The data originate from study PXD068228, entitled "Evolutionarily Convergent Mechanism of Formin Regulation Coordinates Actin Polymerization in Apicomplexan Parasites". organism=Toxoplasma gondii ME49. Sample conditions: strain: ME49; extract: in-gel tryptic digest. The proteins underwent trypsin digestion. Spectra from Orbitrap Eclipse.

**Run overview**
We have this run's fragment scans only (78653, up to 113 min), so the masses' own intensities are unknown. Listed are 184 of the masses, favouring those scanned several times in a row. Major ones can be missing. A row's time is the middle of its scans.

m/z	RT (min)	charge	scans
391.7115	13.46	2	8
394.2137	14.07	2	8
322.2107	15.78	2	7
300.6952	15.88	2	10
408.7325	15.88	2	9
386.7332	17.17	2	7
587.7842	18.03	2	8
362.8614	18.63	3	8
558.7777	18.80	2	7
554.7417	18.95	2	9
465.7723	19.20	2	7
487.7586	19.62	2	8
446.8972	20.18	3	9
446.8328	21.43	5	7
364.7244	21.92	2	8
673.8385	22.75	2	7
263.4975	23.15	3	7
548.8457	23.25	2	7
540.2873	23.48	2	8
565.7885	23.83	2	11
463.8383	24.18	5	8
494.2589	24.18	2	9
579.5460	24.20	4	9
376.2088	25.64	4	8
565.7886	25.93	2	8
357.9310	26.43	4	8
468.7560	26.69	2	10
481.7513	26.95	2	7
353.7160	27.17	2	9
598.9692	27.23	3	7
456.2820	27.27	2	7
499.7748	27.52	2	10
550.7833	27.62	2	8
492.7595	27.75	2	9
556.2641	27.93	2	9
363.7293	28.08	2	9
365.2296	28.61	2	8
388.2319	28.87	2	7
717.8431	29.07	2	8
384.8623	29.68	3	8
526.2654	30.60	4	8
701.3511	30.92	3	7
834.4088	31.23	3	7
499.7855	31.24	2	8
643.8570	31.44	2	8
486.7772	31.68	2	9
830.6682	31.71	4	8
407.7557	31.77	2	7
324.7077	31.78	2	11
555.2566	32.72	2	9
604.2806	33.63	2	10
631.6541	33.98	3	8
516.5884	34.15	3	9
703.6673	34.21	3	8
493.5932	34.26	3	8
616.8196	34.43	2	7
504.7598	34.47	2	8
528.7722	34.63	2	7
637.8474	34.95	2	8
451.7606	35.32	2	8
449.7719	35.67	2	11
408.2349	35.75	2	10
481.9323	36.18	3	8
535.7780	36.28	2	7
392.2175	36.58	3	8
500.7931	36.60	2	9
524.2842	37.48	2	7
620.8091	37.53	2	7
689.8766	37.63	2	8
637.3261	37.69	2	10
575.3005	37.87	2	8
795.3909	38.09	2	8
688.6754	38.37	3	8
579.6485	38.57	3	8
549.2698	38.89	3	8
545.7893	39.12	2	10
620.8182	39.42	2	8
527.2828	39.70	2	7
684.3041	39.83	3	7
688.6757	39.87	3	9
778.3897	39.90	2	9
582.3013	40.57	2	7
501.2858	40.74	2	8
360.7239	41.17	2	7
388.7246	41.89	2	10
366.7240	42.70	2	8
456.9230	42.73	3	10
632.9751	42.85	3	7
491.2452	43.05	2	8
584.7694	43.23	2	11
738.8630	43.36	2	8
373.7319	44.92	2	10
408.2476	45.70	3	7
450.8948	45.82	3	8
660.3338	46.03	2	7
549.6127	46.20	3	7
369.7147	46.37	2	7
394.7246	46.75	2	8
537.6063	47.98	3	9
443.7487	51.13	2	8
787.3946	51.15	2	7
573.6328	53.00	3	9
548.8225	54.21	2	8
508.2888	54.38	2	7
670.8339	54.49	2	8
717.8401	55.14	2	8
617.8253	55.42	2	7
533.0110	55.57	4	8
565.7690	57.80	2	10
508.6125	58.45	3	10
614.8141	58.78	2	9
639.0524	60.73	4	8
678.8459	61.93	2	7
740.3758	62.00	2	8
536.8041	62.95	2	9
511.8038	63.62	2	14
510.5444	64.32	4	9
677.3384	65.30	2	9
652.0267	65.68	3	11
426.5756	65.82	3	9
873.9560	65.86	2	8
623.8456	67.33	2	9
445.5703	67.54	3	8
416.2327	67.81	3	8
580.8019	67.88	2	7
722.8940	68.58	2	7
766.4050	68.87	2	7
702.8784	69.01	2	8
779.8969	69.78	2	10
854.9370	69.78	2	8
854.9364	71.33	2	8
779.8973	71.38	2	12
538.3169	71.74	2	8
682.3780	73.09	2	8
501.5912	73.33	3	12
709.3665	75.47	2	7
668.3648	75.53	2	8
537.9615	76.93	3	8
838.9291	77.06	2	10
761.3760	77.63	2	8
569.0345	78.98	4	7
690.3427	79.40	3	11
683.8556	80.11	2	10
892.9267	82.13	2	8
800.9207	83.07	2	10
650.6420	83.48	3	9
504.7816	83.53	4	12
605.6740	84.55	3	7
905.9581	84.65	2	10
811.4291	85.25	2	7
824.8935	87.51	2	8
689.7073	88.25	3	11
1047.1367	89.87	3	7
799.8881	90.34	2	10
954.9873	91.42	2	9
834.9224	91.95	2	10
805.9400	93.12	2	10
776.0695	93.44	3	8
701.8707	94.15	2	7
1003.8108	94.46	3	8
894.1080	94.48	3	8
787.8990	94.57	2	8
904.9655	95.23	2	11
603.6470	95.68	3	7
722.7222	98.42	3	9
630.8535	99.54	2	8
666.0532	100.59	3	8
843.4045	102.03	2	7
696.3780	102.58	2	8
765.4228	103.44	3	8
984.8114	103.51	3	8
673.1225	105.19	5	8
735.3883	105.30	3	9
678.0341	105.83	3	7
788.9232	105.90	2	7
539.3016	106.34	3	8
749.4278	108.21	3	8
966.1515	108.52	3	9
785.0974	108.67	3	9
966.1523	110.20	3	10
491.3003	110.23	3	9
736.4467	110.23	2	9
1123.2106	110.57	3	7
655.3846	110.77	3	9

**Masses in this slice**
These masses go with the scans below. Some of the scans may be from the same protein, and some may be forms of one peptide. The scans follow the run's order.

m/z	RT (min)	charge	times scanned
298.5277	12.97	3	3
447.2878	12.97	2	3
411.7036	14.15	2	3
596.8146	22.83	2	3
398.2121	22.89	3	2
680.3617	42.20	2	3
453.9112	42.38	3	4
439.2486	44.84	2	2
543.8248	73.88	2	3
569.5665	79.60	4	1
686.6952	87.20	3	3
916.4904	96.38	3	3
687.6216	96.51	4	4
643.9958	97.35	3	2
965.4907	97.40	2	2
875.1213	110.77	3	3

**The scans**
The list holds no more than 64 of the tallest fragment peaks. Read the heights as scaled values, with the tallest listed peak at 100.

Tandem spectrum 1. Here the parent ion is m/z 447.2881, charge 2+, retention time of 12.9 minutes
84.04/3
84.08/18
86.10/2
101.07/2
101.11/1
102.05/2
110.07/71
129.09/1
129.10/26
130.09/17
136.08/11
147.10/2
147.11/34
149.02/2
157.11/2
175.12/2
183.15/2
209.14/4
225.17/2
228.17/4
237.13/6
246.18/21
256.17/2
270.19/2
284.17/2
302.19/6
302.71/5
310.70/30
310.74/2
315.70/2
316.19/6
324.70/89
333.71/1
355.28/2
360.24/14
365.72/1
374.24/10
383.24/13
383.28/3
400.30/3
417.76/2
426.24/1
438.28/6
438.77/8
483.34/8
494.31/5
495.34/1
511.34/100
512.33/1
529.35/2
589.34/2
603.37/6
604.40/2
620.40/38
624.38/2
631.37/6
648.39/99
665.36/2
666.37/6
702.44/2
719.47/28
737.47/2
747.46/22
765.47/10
Explained peaks: 147.11 y_1 +K; 246.18 y_2 +V; 383.24 y_3 +H; 624.38 y_5 +LQ; 737.47 y_6 +L; 270.19 b_2 +RL; 383.28 b_3 +L; 511.34 b_4 +Q; 256.17 b_4(2+); 648.39 b_5 +H; 324.70 b_5(2+); 747.46 b_6 +V; 374.24 b_6(2+); 129.10 y_1-18; 130.09 y_1-17; 228.17 y_2-18; 494.31 b_4-17; 631.37 b_5-17; 315.70 b_5-18(2+); 316.19 b_5-17(2+); 365.72 b_6-17(2+); 355.28 a_3; 483.34 a_4; 620.40 a_5; 719.47 a_6; 438.28 prec-18(2+); 438.77 prec-17(2+); 209.14 int HV-28; 237.13 int HV; 84.04 imm Q-17; 84.08 imm K-17; 86.10 imm L/I; 101.07 imm Q; 101.11 imm K; 110.07 imm H
Peptide matches:
  RLLQHVK	0.99

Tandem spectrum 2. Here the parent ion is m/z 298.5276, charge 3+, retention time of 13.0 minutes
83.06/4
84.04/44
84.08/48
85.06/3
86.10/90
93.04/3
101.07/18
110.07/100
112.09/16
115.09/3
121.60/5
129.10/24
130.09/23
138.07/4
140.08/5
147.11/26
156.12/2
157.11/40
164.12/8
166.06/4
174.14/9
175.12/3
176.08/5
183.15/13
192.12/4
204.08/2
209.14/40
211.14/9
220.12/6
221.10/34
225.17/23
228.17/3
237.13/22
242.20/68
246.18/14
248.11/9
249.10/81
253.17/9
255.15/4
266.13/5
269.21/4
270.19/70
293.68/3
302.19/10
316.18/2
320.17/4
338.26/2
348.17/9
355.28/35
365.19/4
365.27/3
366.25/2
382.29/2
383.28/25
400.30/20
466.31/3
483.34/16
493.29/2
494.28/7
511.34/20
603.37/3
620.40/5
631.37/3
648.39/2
Same neutral mass as scan 1, at another charge and at about the same time. Shared peaks include scan 1's b_2, b_3, b_4, b_5, y_1 and y_2.
Explained peaks: 147.11 y_1 +K; 246.18 y_2 +V; 192.12 y_3(2+) +H; 270.19 b_2 +RL; 383.28 b_3 +L; 511.34 b_4 +Q; 648.39 b_5 +H; 129.10 y_1-18; 130.09 y_1-17; 228.17 y_2-18; 493.29 y_4-18; 494.28 y_4-17; 253.17 b_2-17; 365.27 b_3-18; 366.25 b_3-17; 631.37 b_5-17; 316.18 b_5-17(2+); 242.20 a_2; 355.28 a_3; 483.34 a_4; 620.40 a_5; 209.14 int HV-28; 237.13 int HV; 266.13 int QH; 365.19 int QHV; 84.04 imm Q-17; 84.08 imm K-17; 86.10 imm L/I; 101.07 imm Q; 110.07 imm H; 112.09 imm R-17
Peptide matches:
  RLLQHVK	0.95

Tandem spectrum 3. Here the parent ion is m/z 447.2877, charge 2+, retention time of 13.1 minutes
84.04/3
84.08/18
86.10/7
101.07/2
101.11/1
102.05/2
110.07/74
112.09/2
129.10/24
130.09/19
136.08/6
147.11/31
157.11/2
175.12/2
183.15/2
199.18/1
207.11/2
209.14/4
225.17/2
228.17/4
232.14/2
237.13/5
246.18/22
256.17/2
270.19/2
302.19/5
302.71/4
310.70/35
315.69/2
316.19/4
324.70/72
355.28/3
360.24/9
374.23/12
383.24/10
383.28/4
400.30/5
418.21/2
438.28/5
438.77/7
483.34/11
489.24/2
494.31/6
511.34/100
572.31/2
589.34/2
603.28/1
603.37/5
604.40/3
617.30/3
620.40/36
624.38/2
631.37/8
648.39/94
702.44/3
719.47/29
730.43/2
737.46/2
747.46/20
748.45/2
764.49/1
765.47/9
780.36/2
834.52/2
Same neutral mass as scan 2, at another charge and at about the same time. The peaks in common include scan 2's b_2, b_3, b_4, b_5, y_1 and y_2.
Explained peaks: 147.11 y_1 +K; 246.18 y_2 +V; 383.24 y_3 +H; 624.38 y_5 +LQ; 737.46 y_6 +L; 270.19 b_2 +RL; 383.28 b_3 +L; 511.34 b_4 +Q; 256.17 b_4(2+); 648.39 b_5 +H; 324.70 b_5(2+); 747.46 b_6 +V; 374.23 b_6(2+); 129.10 y_1-18; 130.09 y_1-17; 228.17 y_2-18; 494.31 b_4-17; 631.37 b_5-17; 315.69 b_5-18(2+); 316.19 b_5-17(2+); 730.43 b_6-17; 355.28 a_3; 483.34 a_4; 620.40 a_5; 719.47 a_6; 438.28 prec-18(2+); 438.77 prec-17(2+); 209.14 int HV-28; 237.13 int HV; 84.04 imm Q-17; 84.08 imm K-17; 86.10 imm L/I; 101.07 imm Q; 101.11 imm K; 110.07 imm H; 112.09 imm R-17
Peptide matches:
  RLLQHVK	0.99

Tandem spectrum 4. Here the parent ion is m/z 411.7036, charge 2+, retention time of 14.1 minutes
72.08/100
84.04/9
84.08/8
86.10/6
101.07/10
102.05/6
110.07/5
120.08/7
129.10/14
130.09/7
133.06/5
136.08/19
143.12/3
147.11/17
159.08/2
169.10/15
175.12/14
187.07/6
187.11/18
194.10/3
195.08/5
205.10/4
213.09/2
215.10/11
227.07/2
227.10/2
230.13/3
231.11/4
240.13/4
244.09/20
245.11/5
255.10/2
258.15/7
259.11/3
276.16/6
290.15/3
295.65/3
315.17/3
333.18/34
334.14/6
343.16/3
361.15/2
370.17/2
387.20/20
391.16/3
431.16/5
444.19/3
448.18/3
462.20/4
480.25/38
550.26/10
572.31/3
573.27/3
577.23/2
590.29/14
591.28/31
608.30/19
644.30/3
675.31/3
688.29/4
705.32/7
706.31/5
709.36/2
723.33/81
Explained peaks: 147.11 y_1 +K; 276.16 y_2 +E; 333.18 y_3 +G; 480.25 y_4 +F; 608.30 y_5 +Q; 723.33 y_6 +D; 215.10 b_2 +VD; 343.16 b_3 +Q; 129.10 y_1-18; 130.09 y_1-17; 258.15 y_2-18; 590.29 y_5-18; 591.28 y_5-17; 295.65 y_5-18(2+); 705.32 y_6-18; 706.31 y_6-17; 187.11 a_2; 315.17 a_3; 159.08 int GE-28; 187.07 int GE; 205.10 int FG; 244.09 int DQ; 334.14 int FGE; 391.16 int DQF; 448.18 int DQFG; 462.20 int QFGE; 72.08 imm V; 84.04 imm E-18; 84.08 imm K-17; 101.07 imm Q; 102.05 imm E; 120.08 imm F
Peptide matches:
  VDQFGEK	0.99

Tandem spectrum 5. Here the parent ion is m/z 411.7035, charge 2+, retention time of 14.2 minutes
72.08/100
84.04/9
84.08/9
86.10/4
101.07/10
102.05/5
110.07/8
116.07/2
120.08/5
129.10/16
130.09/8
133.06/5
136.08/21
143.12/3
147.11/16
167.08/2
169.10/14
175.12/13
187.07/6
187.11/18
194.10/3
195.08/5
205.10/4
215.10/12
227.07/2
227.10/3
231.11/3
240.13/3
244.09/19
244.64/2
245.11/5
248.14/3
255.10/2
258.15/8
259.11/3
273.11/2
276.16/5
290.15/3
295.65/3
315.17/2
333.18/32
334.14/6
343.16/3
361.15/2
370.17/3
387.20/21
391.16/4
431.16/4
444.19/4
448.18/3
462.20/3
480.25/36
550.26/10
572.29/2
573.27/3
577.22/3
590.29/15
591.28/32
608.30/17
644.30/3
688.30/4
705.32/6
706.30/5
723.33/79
The same precursor as scan 4 and at about the same time. Shared peaks include that scan's b_2, b_3, y_1, y_2, y_3, y_4, y_5 and y_6.
Explained peaks: 147.11 y_1 +K; 276.16 y_2 +E; 333.18 y_3 +G; 480.25 y_4 +F; 608.30 y_5 +Q; 723.33 y_6 +D; 215.10 b_2 +VD; 343.16 b_3 +Q; 129.10 y_1-18; 130.09 y_1-17; 258.15 y_2-18; 590.29 y_5-18; 591.28 y_5-17; 295.65 y_5-18(2+); 705.32 y_6-18; 706.30 y_6-17; 187.11 a_2; 315.17 a_3; 187.07 int GE; 205.10 int FG; 244.09 int DQ; 334.14 int FGE; 391.16 int DQF; 448.18 int DQFG; 462.20 int QFGE; 72.08 imm V; 84.04 imm E-18; 84.08 imm K-17; 101.07 imm Q; 102.05 imm E; 120.08 imm F
Peptide matches:
  VDQFGEK	0.99

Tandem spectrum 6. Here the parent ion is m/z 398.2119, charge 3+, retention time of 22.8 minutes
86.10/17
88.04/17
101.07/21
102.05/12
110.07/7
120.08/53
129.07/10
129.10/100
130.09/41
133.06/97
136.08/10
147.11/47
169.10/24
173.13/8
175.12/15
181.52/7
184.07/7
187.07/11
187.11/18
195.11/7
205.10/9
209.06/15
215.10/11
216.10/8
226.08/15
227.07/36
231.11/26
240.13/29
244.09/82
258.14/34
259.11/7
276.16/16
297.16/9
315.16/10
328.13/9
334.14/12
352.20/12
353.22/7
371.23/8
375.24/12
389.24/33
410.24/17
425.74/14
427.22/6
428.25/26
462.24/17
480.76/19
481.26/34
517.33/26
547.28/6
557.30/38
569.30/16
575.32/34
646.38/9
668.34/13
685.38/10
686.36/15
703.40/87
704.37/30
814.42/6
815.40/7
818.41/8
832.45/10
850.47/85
Compared with scan 4, this peptide measures about 370.22 Da heavier. Shared peaks include that scan's b_2, y_1 and y_2. Moved by the same mass: scan 4's y_3 to 703.40 (y_6 here), y_4 to 850.47 (y_7 here).
Explained peaks: 147.11 y_1 +K; 276.16 y_2 +E; 389.24 y_3 +L; 517.33 y_4 +K; 646.38 y_5 +E; 703.40 y_6 +G; 352.20 y_6(2+); 850.47 y_7 +F; 425.74 y_7(2+); 547.28 y_9(2+) +DQ; 215.10 b_2 +VD; 129.10 y_1-18; 130.09 y_1-17; 258.14 y_2-18; 371.23 y_3-18; 685.38 y_6-18; 832.45 y_7-18; 480.76 y_8-18(2+); 481.26 y_8-17(2+); 187.11 a_2; 315.16 a_3; 187.07 int GE; 205.10 int FG; 216.10 int DQ-28; 244.09 int DQ; 334.14 int FGE; 428.25 int GEKL; 462.24 int FGEK; 86.10 imm L/I; 88.04 imm D; 101.07 imm Q; 102.05 imm E; 120.08 imm F
Peptide matches:
  VDQFGEKLEK	0.99

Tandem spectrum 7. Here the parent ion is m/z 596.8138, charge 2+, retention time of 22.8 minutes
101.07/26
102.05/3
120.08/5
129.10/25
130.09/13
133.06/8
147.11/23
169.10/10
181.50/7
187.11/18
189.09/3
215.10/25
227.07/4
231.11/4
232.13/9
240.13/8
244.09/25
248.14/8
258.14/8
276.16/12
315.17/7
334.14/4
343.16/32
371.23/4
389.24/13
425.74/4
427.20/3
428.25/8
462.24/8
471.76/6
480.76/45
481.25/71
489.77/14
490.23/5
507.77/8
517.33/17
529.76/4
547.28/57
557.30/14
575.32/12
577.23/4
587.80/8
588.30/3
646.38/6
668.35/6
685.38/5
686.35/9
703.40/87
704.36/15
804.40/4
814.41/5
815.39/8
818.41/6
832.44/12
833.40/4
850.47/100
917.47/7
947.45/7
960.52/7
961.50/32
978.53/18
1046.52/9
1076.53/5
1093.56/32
Same neutral mass as scan 6, in a different charge state and at about the same time. Recurring here: scan 6's y_2, y_3, y_4, y_5, y_6, y_7, y_7(2+) and y_9(2+).
Explained peaks: 147.11 y_1 +K; 276.16 y_2 +E; 389.24 y_3 +L; 517.33 y_4 +K; 646.38 y_5 +E; 703.40 y_6 +G; 850.47 y_7 +F; 425.74 y_7(2+); 978.53 y_8 +Q; 489.77 y_8(2+); 1093.56 y_9 +D; 547.28 y_9(2+); 215.10 b_2 +VD; 343.16 b_3 +Q; 490.23 b_4 +F; 917.47 b_8; 1046.52 b_9 +E; 129.10 y_1-18; 130.09 y_1-17; 258.14 y_2-18; 371.23 y_3-18; 685.38 y_6-18; 960.52 y_8-18; 961.50 y_8-17; 480.76 y_8-18(2+); 481.25 y_8-17(2+); 1076.53 y_9-17; 187.11 a_2; 315.17 a_3; 462.24 a_4; 244.09 int DQ; 334.14 int FGE; 428.25 int GEKL; 101.07 imm Q; 102.05 imm E; 120.08 imm F
Peptide matches:
  VDQFGEKLEK	0.99

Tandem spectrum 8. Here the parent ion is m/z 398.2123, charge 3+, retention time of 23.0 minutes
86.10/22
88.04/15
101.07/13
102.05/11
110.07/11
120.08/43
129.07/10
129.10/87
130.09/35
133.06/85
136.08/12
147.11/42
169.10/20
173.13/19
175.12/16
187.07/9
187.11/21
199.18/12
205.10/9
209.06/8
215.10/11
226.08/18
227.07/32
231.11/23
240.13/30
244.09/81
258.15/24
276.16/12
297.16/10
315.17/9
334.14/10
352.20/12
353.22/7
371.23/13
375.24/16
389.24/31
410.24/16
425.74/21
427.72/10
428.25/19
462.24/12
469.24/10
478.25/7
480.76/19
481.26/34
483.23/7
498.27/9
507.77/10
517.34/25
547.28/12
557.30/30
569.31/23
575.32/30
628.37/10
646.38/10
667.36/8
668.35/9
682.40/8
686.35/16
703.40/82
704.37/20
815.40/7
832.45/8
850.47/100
Same precursor as scan 6 and at about the same time. The peaks in common include that scan's y_3, y_4, y_5, y_6, y_6(2+), y_7, y_7(2+) and y_9(2+).
Explained peaks: 147.11 y_1 +K; 276.16 y_2 +E; 389.24 y_3 +L; 517.34 y_4 +K; 646.38 y_5 +E; 703.40 y_6 +G; 352.20 y_6(2+); 850.47 y_7 +F; 425.74 y_7(2+); 547.28 y_9(2+) +DQ; 215.10 b_2 +VD; 129.10 y_1-18; 130.09 y_1-17; 258.15 y_2-18; 371.23 y_3-18; 628.37 y_5-18; 832.45 y_7-18; 480.76 y_8-18(2+); 481.26 y_8-17(2+); 187.11 a_2; 315.17 a_3; 187.07 int GE; 205.10 int FG; 244.09 int DQ; 334.14 int FGE; 428.25 int GEKL; 462.24 int FGEK; 86.10 imm L/I; 88.04 imm D; 101.07 imm Q; 102.05 imm E; 120.08 imm F
Peptide matches:
  VDQFGEKLEK	0.99

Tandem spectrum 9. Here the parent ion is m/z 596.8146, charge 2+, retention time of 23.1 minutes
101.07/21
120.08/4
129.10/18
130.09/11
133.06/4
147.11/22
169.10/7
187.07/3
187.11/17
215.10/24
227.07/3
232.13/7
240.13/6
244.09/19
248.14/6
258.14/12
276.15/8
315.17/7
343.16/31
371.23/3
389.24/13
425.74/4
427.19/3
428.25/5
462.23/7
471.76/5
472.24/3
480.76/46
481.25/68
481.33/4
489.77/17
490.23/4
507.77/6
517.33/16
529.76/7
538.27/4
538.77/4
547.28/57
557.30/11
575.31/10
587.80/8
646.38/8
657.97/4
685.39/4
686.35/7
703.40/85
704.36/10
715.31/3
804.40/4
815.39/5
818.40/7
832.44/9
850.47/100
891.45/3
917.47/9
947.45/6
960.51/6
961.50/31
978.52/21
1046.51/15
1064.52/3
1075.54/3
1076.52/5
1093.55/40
The same neutral mass as scan 8, in a different charge state and at about the same time. Shared peaks include that scan's y_2, y_3, y_4, y_5, y_6, y_7, y_7(2+) and y_9(2+).
Explained peaks: 147.11 y_1 +K; 276.15 y_2 +E; 389.24 y_3 +L; 517.33 y_4 +K; 646.38 y_5 +E; 703.40 y_6 +G; 850.47 y_7 +F; 425.74 y_7(2+); 978.52 y_8 +Q; 489.77 y_8(2+); 1093.55 y_9 +D; 547.28 y_9(2+); 215.10 b_2 +VD; 343.16 b_3 +Q; 490.23 b_4 +F; 917.47 b_8; 1046.51 b_9 +E; 129.10 y_1-18; 130.09 y_1-17; 258.14 y_2-18; 371.23 y_3-18; 685.39 y_6-18; 960.51 y_8-18; 961.50 y_8-17; 480.76 y_8-18(2+); 481.25 y_8-17(2+); 1075.54 y_9-18; 1076.52 y_9-17; 538.27 y_9-18(2+); 538.77 y_9-17(2+); 187.11 a_2; 315.17 a_3; 462.23 a_4; 587.80 prec-18(2+); 187.07 int GE; 244.09 int DQ; 428.25 int GEKL; 101.07 imm Q; 120.08 imm F
Peptide matches:
  VDQFGEKLEK	0.99

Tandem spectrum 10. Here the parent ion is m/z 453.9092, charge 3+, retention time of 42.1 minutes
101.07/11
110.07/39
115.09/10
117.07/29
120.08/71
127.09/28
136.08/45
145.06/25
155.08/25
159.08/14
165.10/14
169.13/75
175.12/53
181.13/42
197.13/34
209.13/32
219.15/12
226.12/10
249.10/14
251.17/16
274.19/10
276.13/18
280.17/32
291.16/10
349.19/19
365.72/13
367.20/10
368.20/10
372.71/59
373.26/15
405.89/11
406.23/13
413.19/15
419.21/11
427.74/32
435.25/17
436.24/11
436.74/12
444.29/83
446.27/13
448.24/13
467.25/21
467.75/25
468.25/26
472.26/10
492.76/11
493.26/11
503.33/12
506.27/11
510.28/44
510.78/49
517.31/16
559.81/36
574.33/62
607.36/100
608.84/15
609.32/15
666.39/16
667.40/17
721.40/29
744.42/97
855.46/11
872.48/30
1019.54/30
Explained peaks: 175.12 y_1 +R; 274.19 y_2 +V; 373.26 y_3 +V; 444.29 y_4 +A; 607.36 y_5 +Y; 744.42 y_6 +H; 372.71 y_6(2+); 872.48 y_7 +Q; 436.74 y_7(2+); 1019.54 y_8 +F; 510.28 y_8(2+); 559.81 y_9(2+) +V; 405.89 y_10(3+) +P; 145.06 b_2 +SG; 855.46 y_7-17; 117.07 a_2; 448.24 prec-17(3+); 127.09 int GP-28; 155.08 int GP; 169.13 int PV-28; 197.13 int PV; 276.13 int FQ; 413.19 int FQH; 472.26 int PVFQ; 101.07 imm Q; 110.07 imm H; 120.08 imm F; 136.08 imm Y; 406.23 y_10(3+) M+1; 510.78 y_8(2+) M+1
Peptide matches:
  SGPVFQHYAVVR	0.99

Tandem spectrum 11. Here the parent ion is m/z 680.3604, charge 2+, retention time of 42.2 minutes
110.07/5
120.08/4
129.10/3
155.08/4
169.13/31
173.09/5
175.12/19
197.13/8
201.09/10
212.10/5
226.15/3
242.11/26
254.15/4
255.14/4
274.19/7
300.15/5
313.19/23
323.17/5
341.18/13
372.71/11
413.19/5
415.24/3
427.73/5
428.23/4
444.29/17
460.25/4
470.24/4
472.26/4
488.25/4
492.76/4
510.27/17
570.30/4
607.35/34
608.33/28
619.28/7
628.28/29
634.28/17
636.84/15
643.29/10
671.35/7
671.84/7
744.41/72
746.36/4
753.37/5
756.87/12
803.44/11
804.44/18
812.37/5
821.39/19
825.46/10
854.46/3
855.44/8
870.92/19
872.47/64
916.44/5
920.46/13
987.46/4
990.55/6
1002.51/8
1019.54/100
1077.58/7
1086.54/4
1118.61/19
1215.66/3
The same neutral mass as scan 10, at another charge and at about the same time. The peaks in common include scan 10's y_2, y_4, y_5, y_6, y_6(2+), y_7, y_8 and y_8(2+).
Explained peaks: 175.12 y_1 +R; 274.19 y_2 +V; 444.29 y_4 +AV; 607.35 y_5 +Y; 744.41 y_6 +H; 372.71 y_6(2+); 872.47 y_7 +Q; 1019.54 y_8 +F; 510.27 y_8(2+); 1118.61 y_9 +V; 1215.66 y_10 +P; 608.33 y_10(2+); 636.84 y_11(2+) +G; 242.11 b_3 +SGP; 341.18 b_4 +V; 488.25 b_5 +F; 753.37 b_7 +QH; 916.44 b_8 +Y; 987.46 b_9 +A; 1086.54 b_10 +V; 855.44 y_7-17; 428.23 y_7-17(2+); 1002.51 y_8-17; 323.17 b_4-18; 470.24 b_5-18; 313.19 a_4; 671.35 prec-18(2+); 671.84 prec-17(2+); 155.08 int GP; 169.13 int PV-28; 197.13 int PV; 254.15 int GPV; 413.19 int FQH; 472.26 int PVFQ; 110.07 imm H; 120.08 imm F
Peptide matches:
  SGPVFQHYAVVR	0.99

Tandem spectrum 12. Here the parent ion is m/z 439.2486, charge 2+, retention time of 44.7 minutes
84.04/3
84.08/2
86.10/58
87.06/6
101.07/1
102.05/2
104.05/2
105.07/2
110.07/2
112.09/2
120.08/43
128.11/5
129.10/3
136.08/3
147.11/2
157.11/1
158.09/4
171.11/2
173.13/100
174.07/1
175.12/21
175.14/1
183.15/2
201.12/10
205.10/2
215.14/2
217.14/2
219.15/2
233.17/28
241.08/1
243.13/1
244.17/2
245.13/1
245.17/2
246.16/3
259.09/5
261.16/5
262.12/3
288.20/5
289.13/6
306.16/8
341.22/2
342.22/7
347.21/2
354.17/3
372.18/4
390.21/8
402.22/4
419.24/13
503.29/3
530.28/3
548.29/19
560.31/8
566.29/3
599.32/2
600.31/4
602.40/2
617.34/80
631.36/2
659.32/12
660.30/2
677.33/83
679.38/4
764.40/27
Explained peaks: 175.12 y_1 +R; 246.16 y_2 +A; 390.21 y_4 +GS; 503.29 y_5 +L; 560.31 y_6 +G; 617.34 y_7 +G; 764.40 y_8 +F; 261.16 b_2 +LF; 157.11 y_1-18; 158.09 y_1-17; 599.32 y_7-18; 600.31 y_7-17; 233.17 a_2; 171.11 int GL; 205.10 int FG; 262.12 int FGG; 86.10 imm L/I; 112.09 imm R-17; 120.08 imm F
Peptide matches:
  LFGGLGSAR	0.99

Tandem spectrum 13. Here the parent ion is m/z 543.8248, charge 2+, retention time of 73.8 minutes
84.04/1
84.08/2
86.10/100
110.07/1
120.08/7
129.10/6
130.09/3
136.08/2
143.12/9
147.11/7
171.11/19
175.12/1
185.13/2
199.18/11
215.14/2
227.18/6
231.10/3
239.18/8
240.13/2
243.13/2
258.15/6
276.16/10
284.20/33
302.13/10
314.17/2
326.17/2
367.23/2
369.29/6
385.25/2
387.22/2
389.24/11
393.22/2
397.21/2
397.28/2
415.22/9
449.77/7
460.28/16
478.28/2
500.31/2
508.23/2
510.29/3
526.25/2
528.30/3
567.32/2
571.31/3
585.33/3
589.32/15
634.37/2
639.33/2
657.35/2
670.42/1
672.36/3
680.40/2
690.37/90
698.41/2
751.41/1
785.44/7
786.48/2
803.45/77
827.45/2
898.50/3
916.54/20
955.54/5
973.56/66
Explained peaks: 147.11 y_1 +K; 276.16 y_2 +E; 389.24 y_3 +L; 460.28 y_4 +A; 589.32 y_5 +E; 690.37 y_6 +T; 803.45 y_7 +L; 916.54 y_8 +L; 973.56 y_9 +G; 171.11 b_2 +LG; 284.20 b_3 +L; 397.28 b_4 +L; 698.41 b_7 +TEA; 129.10 y_1-18; 130.09 y_1-17; 258.15 y_2-18; 571.31 y_5-18; 672.36 y_6-18; 785.44 y_7-18; 393.22 y_7-18(2+); 449.77 y_8-18(2+); 955.54 y_9-18; 478.28 y_9-18(2+); 680.40 b_7-18; 143.12 a_2; 369.29 a_4; 670.42 a_7; 185.13 int AL; 199.18 int LL-28; 215.14 int LT; 227.18 int LL; 231.10 int TE; 243.13 int LE; 302.13 int TEA; 314.17 int EAL; 385.25 int GLLT; 415.22 int LTEA; 84.04 imm E-18; 84.08 imm K-17; 86.10 imm L/I
Peptide matches:
  LGLLTEALEK	0.99

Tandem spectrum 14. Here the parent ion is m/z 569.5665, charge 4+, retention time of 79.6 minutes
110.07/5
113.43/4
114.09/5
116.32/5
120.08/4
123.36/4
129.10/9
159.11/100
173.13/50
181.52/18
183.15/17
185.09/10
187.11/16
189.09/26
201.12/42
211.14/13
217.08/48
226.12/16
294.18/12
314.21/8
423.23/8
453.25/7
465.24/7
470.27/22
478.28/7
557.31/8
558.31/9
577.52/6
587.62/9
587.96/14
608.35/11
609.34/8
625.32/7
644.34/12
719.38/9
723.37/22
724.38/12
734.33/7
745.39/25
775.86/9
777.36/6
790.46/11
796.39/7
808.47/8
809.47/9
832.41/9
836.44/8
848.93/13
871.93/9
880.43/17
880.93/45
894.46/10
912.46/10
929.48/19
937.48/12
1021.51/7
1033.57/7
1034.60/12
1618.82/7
Explained peaks: 470.27 y_4; 557.31 y_5 +S; 644.34 y_6 +S; 745.39 y_7 +T; 832.41 y_8 +S; 929.48 y_9 +P; 465.24 y_9(2+); 201.12 b_2 +TV; 314.21 b_3 +I; 912.46 y_9-17; 173.13 a_2; 110.07 imm H; 120.08 imm F
Peptide matches:
  TVIPIFIHTVPQPSTSSPPTR	0.90

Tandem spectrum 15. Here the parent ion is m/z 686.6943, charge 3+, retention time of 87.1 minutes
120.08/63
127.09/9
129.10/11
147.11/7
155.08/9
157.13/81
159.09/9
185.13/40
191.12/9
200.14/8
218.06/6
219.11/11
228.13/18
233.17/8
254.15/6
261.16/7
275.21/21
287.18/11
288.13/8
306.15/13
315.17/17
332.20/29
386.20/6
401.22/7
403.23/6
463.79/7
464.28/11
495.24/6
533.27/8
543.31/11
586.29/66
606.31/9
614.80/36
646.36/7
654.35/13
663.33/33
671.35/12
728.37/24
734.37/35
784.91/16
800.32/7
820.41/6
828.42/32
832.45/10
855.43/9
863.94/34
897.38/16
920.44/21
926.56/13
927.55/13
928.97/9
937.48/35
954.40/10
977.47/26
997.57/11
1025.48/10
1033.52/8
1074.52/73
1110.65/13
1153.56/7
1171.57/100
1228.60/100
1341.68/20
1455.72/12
Explained peaks: 147.11 y_1 +K; 275.21 y_2 +K; 606.31 y_5 +SED; 663.33 y_6 +G; 734.37 y_7 +A; 920.44 y_8 +W; 977.47 y_9 +G; 1074.52 y_10 +P; 1171.57 y_11 +P; 586.29 y_11(2+); 1228.60 y_12 +G; 614.80 y_12(2+); 1341.68 y_13 +L; 671.35 y_13(2+); 1455.72 y_14 +N; 728.37 y_14(2+); 784.91 y_15(2+) +L; 828.42 y_16(2+) +S; 863.94 y_17(2+) +A; 937.48 y_18(2+) +F; 185.13 b_2 +AL; 332.20 b_3 +F; 403.23 b_4 +A; 129.10 y_1-18; 1153.56 y_11-18; 855.43 y_17-17(2+); 928.97 y_18-17(2+); 157.13 a_2; 127.09 int GP-28; 155.08 int GP; 191.12 int FA-28; 200.14 int LN-28; 219.11 int FA; 228.13 int LN; 233.17 int LF-28; 261.16 int LF; 288.13 int FAS-18; 306.15 int FAS; 315.17 int SLN; 386.20 int ASLN; 120.08 imm F; 159.09 imm W
Peptide matches:
  ALFASLNLGPPGWAGSEDKK	0.99

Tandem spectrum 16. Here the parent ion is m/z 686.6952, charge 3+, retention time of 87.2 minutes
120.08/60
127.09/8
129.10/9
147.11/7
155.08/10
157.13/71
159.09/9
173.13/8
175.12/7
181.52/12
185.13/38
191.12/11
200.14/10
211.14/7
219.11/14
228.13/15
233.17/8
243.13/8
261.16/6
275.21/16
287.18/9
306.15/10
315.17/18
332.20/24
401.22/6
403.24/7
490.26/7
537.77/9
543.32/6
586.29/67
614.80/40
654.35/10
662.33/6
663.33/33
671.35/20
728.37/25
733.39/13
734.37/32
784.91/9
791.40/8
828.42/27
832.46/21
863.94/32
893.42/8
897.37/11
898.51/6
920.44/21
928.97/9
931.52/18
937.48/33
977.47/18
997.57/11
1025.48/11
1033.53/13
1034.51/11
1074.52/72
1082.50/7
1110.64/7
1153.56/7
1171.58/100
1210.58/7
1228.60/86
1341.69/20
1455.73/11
Same precursor as scan 15 and at about the same time. Shared peaks include that scan's y_13, y_13(2+), y_14, y_14(2+), y_15(2+), y_16(2+), y_17(2+) and y_18(2+).
Explained peaks: 147.11 y_1 +K; 275.21 y_2 +K; 663.33 y_6; 734.37 y_7 +A; 920.44 y_8 +W; 977.47 y_9 +G; 1074.52 y_10 +P; 537.77 y_10(2+); 1171.58 y_11 +P; 586.29 y_11(2+); 1228.60 y_12 +G; 614.80 y_12(2+); 1341.69 y_13 +L; 671.35 y_13(2+); 1455.73 y_14 +N; 728.37 y_14(2+); 784.91 y_15(2+) +L; 828.42 y_16(2+) +S; 863.94 y_17(2+) +A; 937.48 y_18(2+) +F; 185.13 b_2 +AL; 332.20 b_3 +F; 403.24 b_4 +A; 490.26 b_5 +S; 129.10 y_1-18; 1153.56 y_11-18; 1210.58 y_12-18; 662.33 y_13-18(2+); 928.97 y_18-17(2+); 157.13 a_2; 127.09 int GP-28; 155.08 int GP; 191.12 int FA-28; 200.14 int LN-28; 219.11 int FA; 228.13 int LN; 306.15 int FAS; 315.17 int SLN; 120.08 imm F; 159.09 imm W
Peptide matches:
  ALFASLNLGPPGWAGSEDKK	0.99

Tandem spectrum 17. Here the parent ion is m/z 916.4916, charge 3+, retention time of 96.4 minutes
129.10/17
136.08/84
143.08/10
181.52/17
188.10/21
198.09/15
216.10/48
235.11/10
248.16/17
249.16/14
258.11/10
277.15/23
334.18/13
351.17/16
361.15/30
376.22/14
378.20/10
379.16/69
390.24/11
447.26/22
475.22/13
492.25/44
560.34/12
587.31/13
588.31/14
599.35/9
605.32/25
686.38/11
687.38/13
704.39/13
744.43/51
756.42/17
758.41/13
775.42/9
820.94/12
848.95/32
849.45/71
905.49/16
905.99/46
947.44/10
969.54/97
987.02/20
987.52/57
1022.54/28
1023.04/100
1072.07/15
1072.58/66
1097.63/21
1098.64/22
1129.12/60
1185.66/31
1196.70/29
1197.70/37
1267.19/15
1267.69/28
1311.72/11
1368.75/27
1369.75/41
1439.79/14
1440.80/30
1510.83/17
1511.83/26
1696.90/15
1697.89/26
Explained peaks: 248.16 y_2 +TK; 376.22 y_3 +Q; 447.26 y_4 +A; 560.34 y_5 +L; 744.43 y_7 +PS; 969.54 y_9 +PQ; 1097.63 y_10 +K; 1196.70 y_11 +V; 1311.72 y_12 +D; 1368.75 y_13 +G; 1439.79 y_14 +A; 1510.83 y_15 +A; 1696.90 y_17 +GE; 848.95 y_17(2+); 905.49 y_18(2+) +L; 987.02 y_19(2+) +Y; 1022.54 y_20(2+) +A; 1072.07 y_21(2+) +V; 216.10 b_2 +NT; 379.16 b_3 +Y; 492.25 b_4 +L; 605.32 b_5 +L; 704.39 b_6 +V; 775.42 b_7 +A; 129.10 y_1-18; 198.09 b_2-18; 361.15 b_3-18; 475.22 b_4-17; 587.31 b_5-18; 588.31 b_5-17; 686.38 b_6-18; 687.38 b_6-17; 758.41 b_7-17; 188.10 a_2; 351.17 a_3; 143.08 int AA; 235.11 int AY; 249.16 int YL-28; 258.11 int GEA; 277.15 int YL; 334.18 int VAY; 378.20 int TYL; 390.24 int YLL; 136.08 imm Y; 1098.64 y_10 M+1; 1197.70 y_11 M+1; 1369.75 y_13 M+1; 1511.83 y_15 M+1; 1697.89 y_17 M+1
Peptide matches:
  NTYLLVAYLGEAAGDVKPQPSLAQTK	0.99

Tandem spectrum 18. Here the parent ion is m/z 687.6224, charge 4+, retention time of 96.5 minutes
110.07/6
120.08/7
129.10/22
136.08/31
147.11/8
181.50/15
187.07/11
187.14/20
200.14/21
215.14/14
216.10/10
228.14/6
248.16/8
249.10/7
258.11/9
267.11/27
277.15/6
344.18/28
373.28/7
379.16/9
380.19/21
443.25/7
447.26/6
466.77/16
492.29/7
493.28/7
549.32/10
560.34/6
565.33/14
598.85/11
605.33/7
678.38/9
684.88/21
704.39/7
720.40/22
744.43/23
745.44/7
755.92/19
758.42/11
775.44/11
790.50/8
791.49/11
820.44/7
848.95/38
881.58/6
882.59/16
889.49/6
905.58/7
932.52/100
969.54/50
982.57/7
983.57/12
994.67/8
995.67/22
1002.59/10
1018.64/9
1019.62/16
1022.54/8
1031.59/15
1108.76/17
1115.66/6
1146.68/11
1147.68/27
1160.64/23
Same neutral mass as scan 17, in a different charge state and at about the same time. Shared peaks include that scan's b_7, y_2, y_4, y_5, y_7, y_9, y_17(2+) and y_20(2+).
Explained peaks: 147.11 y_1 +K; 248.16 y_2 +T; 447.26 y_4 +AQ; 560.34 y_5 +L; 744.43 y_7 +PS; 969.54 y_9 +PQ; 549.32 y_10(2+) +K; 598.85 y_11(2+) +V; 684.88 y_13(2+) +GD; 720.40 y_14(2+) +A; 755.92 y_15(2+) +A; 820.44 y_16(2+) +E; 848.95 y_17(2+) +G; 1022.54 y_20(2+) +AYL; 216.10 b_2 +NT; 379.16 b_3 +Y; 605.33 b_5 +LL; 704.39 b_6 +V; 775.44 b_7 +A; 129.10 y_1-18; 758.42 b_7-17; 258.11 int GEA; 136.08 imm Y
Peptide matches:
  NTYLLVAYLGEAAGDVKPQPSLAQTK	0.99

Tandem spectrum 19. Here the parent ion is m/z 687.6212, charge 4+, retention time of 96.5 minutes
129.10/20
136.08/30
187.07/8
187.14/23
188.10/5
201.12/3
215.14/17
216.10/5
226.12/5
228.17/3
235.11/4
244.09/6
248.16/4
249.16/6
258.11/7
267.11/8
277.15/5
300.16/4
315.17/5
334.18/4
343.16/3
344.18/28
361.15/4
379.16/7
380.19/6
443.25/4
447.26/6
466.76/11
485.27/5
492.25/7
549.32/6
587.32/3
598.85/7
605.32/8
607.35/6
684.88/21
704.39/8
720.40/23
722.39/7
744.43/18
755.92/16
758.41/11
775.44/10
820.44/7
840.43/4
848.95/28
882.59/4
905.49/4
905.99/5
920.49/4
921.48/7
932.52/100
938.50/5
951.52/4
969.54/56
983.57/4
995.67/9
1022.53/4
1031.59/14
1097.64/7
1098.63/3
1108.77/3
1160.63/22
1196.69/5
Same neutral mass as scan 17, in a different charge state and at about the same time. Recurring here: scan 17's y_2, y_4, y_7, y_9, y_10, y_11, y_17(2+) and y_18(2+).
Explained peaks: 248.16 y_2 +TK; 447.26 y_4 +AQ; 744.43 y_7 +PSL; 969.54 y_9 +PQ; 485.27 y_9(2+); 1097.64 y_10 +K; 549.32 y_10(2+); 1196.69 y_11 +V; 598.85 y_11(2+); 684.88 y_13(2+) +GD; 720.40 y_14(2+) +A; 755.92 y_15(2+) +A; 820.44 y_16(2+) +E; 848.95 y_17(2+) +G; 905.49 y_18(2+) +L; 216.10 b_2 +NT; 379.16 b_3 +Y; 492.25 b_4 +L; 704.39 b_6 +LV; 775.44 b_7 +A; 938.50 b_8 +Y; 129.10 y_1-18; 951.52 y_9-18; 840.43 y_17-17(2+); 361.15 b_3-18; 587.32 b_5-18; 758.41 b_7-17; 920.49 b_8-18; 921.48 b_8-17; 188.10 a_2; 187.07 int GE; 201.12 int SL; 226.12 int PQ; 228.17 int VK; 235.11 int AY; 244.09 int AGD; 249.16 int YL-28; 258.11 int GEA; 277.15 int YL; 300.16 int LGE; 334.18 int VAY; 343.16 int AGDV; 136.08 imm Y; 905.99 y_18(2+) M+1
Peptide matches:
  NTYLLVAYLGEAAGDVKPQPSLAQTK	0.99

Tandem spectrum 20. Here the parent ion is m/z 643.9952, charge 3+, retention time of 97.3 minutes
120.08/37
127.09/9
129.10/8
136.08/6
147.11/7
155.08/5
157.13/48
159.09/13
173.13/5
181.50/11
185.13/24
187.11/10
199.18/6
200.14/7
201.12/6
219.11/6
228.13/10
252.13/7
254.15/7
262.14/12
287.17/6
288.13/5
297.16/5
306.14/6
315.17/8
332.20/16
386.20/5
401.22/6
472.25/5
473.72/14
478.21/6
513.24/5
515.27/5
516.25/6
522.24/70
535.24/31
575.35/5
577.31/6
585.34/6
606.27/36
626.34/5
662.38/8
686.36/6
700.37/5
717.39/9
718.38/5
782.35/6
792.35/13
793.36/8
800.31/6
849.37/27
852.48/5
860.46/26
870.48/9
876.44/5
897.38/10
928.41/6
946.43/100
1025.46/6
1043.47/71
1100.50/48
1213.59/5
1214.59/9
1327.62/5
Compared with scan 15, this peptide measures about 128.10 Da lighter. Shared peaks include scan 15's b_2, b_3 and y_1. Moved by the same mass: scan 15's y_5 to 478.21 (y_4 here), y_6 to 535.24 (y_5 here), y_7 to 606.27 (y_6 here), y_8 to 792.35 (y_7 here), y_9 to 849.37 (y_8 here).
Explained peaks: 147.11 y_1 +K; 262.14 y_2 +D; 478.21 y_4 +SE; 535.24 y_5 +G; 606.27 y_6 +A; 792.35 y_7 +W; 849.37 y_8 +G; 946.43 y_9 +P; 473.72 y_9(2+); 1043.47 y_10 +P; 522.24 y_10(2+); 1100.50 y_11 +G; 1213.59 y_12 +L; 1327.62 y_13 +N; 185.13 b_2 +AL; 332.20 b_3 +F; 717.39 b_7; 129.10 y_1-18; 928.41 y_9-18; 1025.46 y_10-18; 513.24 y_10-18(2+); 472.25 b_5-18; 585.34 b_6-18; 870.48 b_9-17; 157.13 a_2; 127.09 int GP-28; 155.08 int GP; 173.13 int SL-28; 200.14 int LN-28; 201.12 int SL; 219.11 int FA; 228.13 int LN; 252.13 int GPP; 288.13 int FAS-18; 297.16 int SLN-18; 306.14 int FAS; 315.17 int SLN; 386.20 int ASLN; 120.08 imm F; 159.09 imm W
Peptide matches:
  ALFASLNLGPPGWAGSEDK	0.99

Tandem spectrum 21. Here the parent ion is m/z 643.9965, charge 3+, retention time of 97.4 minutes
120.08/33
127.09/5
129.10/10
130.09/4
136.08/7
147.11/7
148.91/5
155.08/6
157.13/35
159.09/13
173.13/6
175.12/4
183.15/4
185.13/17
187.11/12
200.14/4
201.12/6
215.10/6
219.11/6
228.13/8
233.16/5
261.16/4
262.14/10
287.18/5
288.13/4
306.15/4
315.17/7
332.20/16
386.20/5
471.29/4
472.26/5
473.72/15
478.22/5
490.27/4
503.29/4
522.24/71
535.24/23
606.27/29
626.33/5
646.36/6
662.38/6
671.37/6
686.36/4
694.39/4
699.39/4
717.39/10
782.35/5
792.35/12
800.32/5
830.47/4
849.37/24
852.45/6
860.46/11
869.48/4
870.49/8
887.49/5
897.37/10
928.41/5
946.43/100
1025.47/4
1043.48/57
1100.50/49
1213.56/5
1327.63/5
Same precursor as scan 20 and at about the same time. The peaks in common include that scan's y_7, y_8, y_9, y_9(2+), y_10, y_10(2+), y_11 and y_13.
Explained peaks: 147.11 y_1 +K; 262.14 y_2 +D; 478.22 y_4 +SE; 535.24 y_5 +G; 606.27 y_6 +A; 792.35 y_7 +W; 849.37 y_8 +G; 946.43 y_9 +P; 473.72 y_9(2+); 1043.48 y_10 +P; 522.24 y_10(2+); 1100.50 y_11 +G; 1327.63 y_13 +NL; 185.13 b_2 +AL; 332.20 b_3 +F; 490.27 b_5 +AS; 717.39 b_7 +LN; 830.47 b_8 +L; 887.49 b_9 +G; 129.10 y_1-18; 130.09 y_1-17; 928.41 y_9-18; 1025.47 y_10-18; 472.26 b_5-18; 699.39 b_7-18; 869.48 b_9-18; 157.13 a_2; 127.09 int GP-28; 155.08 int GP; 173.13 int SL-28; 200.14 int LN-28; 201.12 int SL; 219.11 int FA; 228.13 int LN; 233.16 int LF-28; 261.16 int LF; 288.13 int FAS-18; 306.15 int FAS; 315.17 int SLN; 386.20 int ASLN; 120.08 imm F; 159.09 imm W
Peptide matches:
  ALFASLNLGPPGWAGSEDK	0.99

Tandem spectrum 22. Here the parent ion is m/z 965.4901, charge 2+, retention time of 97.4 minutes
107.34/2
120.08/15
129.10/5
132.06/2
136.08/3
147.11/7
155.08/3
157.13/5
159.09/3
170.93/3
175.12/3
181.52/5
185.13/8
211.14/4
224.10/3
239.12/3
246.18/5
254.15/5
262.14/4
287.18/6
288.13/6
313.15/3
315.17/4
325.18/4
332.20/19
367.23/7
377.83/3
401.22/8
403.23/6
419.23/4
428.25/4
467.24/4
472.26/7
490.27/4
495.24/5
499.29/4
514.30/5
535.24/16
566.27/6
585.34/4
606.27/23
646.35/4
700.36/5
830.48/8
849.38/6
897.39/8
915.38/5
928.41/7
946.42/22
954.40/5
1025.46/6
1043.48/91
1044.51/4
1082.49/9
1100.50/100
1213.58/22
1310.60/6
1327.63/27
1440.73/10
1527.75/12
The same neutral mass as scan 20, at another charge and at about the same time. The peaks in common include scan 20's y_5, y_6, y_8, y_9, y_10, y_11, y_12 and y_13.
Explained peaks: 147.11 y_1 +K; 262.14 y_2 +D; 535.24 y_5 +GSE; 606.27 y_6 +A; 849.38 y_8 +GW; 946.42 y_9 +P; 1043.48 y_10 +P; 1100.50 y_11 +G; 1213.58 y_12 +L; 1327.63 y_13 +N; 1527.75 y_15 +SL; 185.13 b_2 +AL; 332.20 b_3 +F; 403.23 b_4 +A; 490.27 b_5 +S; 830.48 b_8 +LNL; 129.10 y_1-18; 928.41 y_9-18; 1025.46 y_10-18; 1082.49 y_11-18; 1310.60 y_13-17; 472.26 b_5-18; 585.34 b_6-18; 157.13 a_2; 155.08 int GP; 315.17 int SLN; 419.23 int LFAS; 428.25 int SLNL; 566.27 int PPGWAG; 120.08 imm F; 159.09 imm W
Peptide matches:
  ALFASLNLGPPGWAGSEDK	0.99

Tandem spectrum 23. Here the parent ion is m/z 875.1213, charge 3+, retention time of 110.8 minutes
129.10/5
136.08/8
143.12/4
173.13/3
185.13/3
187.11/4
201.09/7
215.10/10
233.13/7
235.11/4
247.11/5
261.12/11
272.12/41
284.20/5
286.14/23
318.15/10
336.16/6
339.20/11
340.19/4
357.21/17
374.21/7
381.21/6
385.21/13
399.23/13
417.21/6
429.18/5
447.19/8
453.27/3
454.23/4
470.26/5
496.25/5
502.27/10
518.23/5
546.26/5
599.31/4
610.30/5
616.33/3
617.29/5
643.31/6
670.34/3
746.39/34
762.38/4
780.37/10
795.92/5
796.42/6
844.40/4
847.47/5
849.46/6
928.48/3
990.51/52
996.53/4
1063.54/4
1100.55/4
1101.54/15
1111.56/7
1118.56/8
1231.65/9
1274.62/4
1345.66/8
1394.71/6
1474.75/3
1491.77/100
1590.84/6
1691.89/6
Explained peaks: 381.21 y_3 +YAK; 643.31 y_5 +FD; 780.37 y_6 +H; 990.51 y_8 +PL; 1118.56 y_9 +Q; 1231.65 y_10 +L; 616.33 y_10(2+); 1394.71 y_11 +Y; 1491.77 y_12 +P; 746.39 y_12(2+); 1590.84 y_13 +V; 795.92 y_13(2+); 1691.89 y_14 +T; 1063.54 y_18(2+); 215.10 b_2 +VD; 272.12 b_3 +G; 385.21 b_4 +L; 129.10 y_1-18; 1100.55 y_9-18; 1101.54 y_9-17; 1474.75 y_12-17; 1111.56 y_19-17(2+); 187.11 a_2; 357.21 a_4; 185.13 int LA; 201.09 int AE; 233.13 int PY-28; 235.11 int AY; 261.12 int PY; 284.20 int GLL; 286.14 int DGL; 318.15 int AYT-18; 336.16 int AYT; 339.20 int LQP; 374.21 int PYL; 399.23 int DGLL; 502.27 int PYLQ; 610.30 int PLHFD; 136.08 imm Y; 796.42 y_13(2+) M+1
Peptide matches:
  VDGLLAEAYTVPYLQPLHFDYAK	0.99

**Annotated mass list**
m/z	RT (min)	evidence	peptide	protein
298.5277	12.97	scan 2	RLLQHVK	Microtubule-binding protein (A0A125YQ73)
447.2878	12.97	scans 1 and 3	RLLQHVK	Microtubule-binding protein (A0A125YQ73)
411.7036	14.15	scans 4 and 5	VDQFGEK	Microtubule-binding protein (A0A125YQ73)
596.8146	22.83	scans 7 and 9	VDQFGEKLEK	Microtubule-binding protein (A0A125YQ73)
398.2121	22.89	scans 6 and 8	VDQFGEKLEK	Microtubule-binding protein (A0A125YQ73)
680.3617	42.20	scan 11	SGPVFQHYAVVR	Microtubule-binding protein (A0A125YQ73)
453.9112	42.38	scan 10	SGPVFQHYAVVR	Microtubule-binding protein (A0A125YQ73)
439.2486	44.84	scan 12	LFGGLGSAR	Microtubule-binding protein (A0A125YQ73)
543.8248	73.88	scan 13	LGLLTEALEK	Microtubule-binding protein (A0A125YQ73)
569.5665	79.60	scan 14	TVIPIFIHTVPQPSTSSPPTR	Microtubule-binding protein (A0A125YQ73)
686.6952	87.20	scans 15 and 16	ALFASLNLGPPGWAGSEDKK	Microtubule-binding protein (A0A125YQ73)
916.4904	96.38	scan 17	NTYLLVAYLGEAAGDVKPQPSLAQTK	Microtubule-binding protein (A0A125YQ73)
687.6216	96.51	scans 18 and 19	NTYLLVAYLGEAAGDVKPQPSLAQTK	Microtubule-binding protein (A0A125YQ73)
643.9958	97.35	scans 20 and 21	ALFASLNLGPPGWAGSEDK	Microtubule-binding protein (A0A125YQ73)
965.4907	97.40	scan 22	ALFASLNLGPPGWAGSEDK	Microtubule-binding protein (A0A125YQ73)
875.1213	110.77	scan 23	VDGLLAEAYTVPYLQPLHFDYAK	Microtubule-binding protein (A0A125YQ73)

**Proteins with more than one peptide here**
- Scans 1, 2, 3, 4, 5, 6, 7, 8, 9, 10, 11, 12, 13, 14, 15, 16, 17, 18, 19, 20, 21, 22 and 23: 11 peptides of Microtubule-binding protein (TGME49_249990, A0A125YQ73). These scans cover residues 404-424, 430-458, 495-529, 538-547, 553-588 and 596-602 of its 838 residues.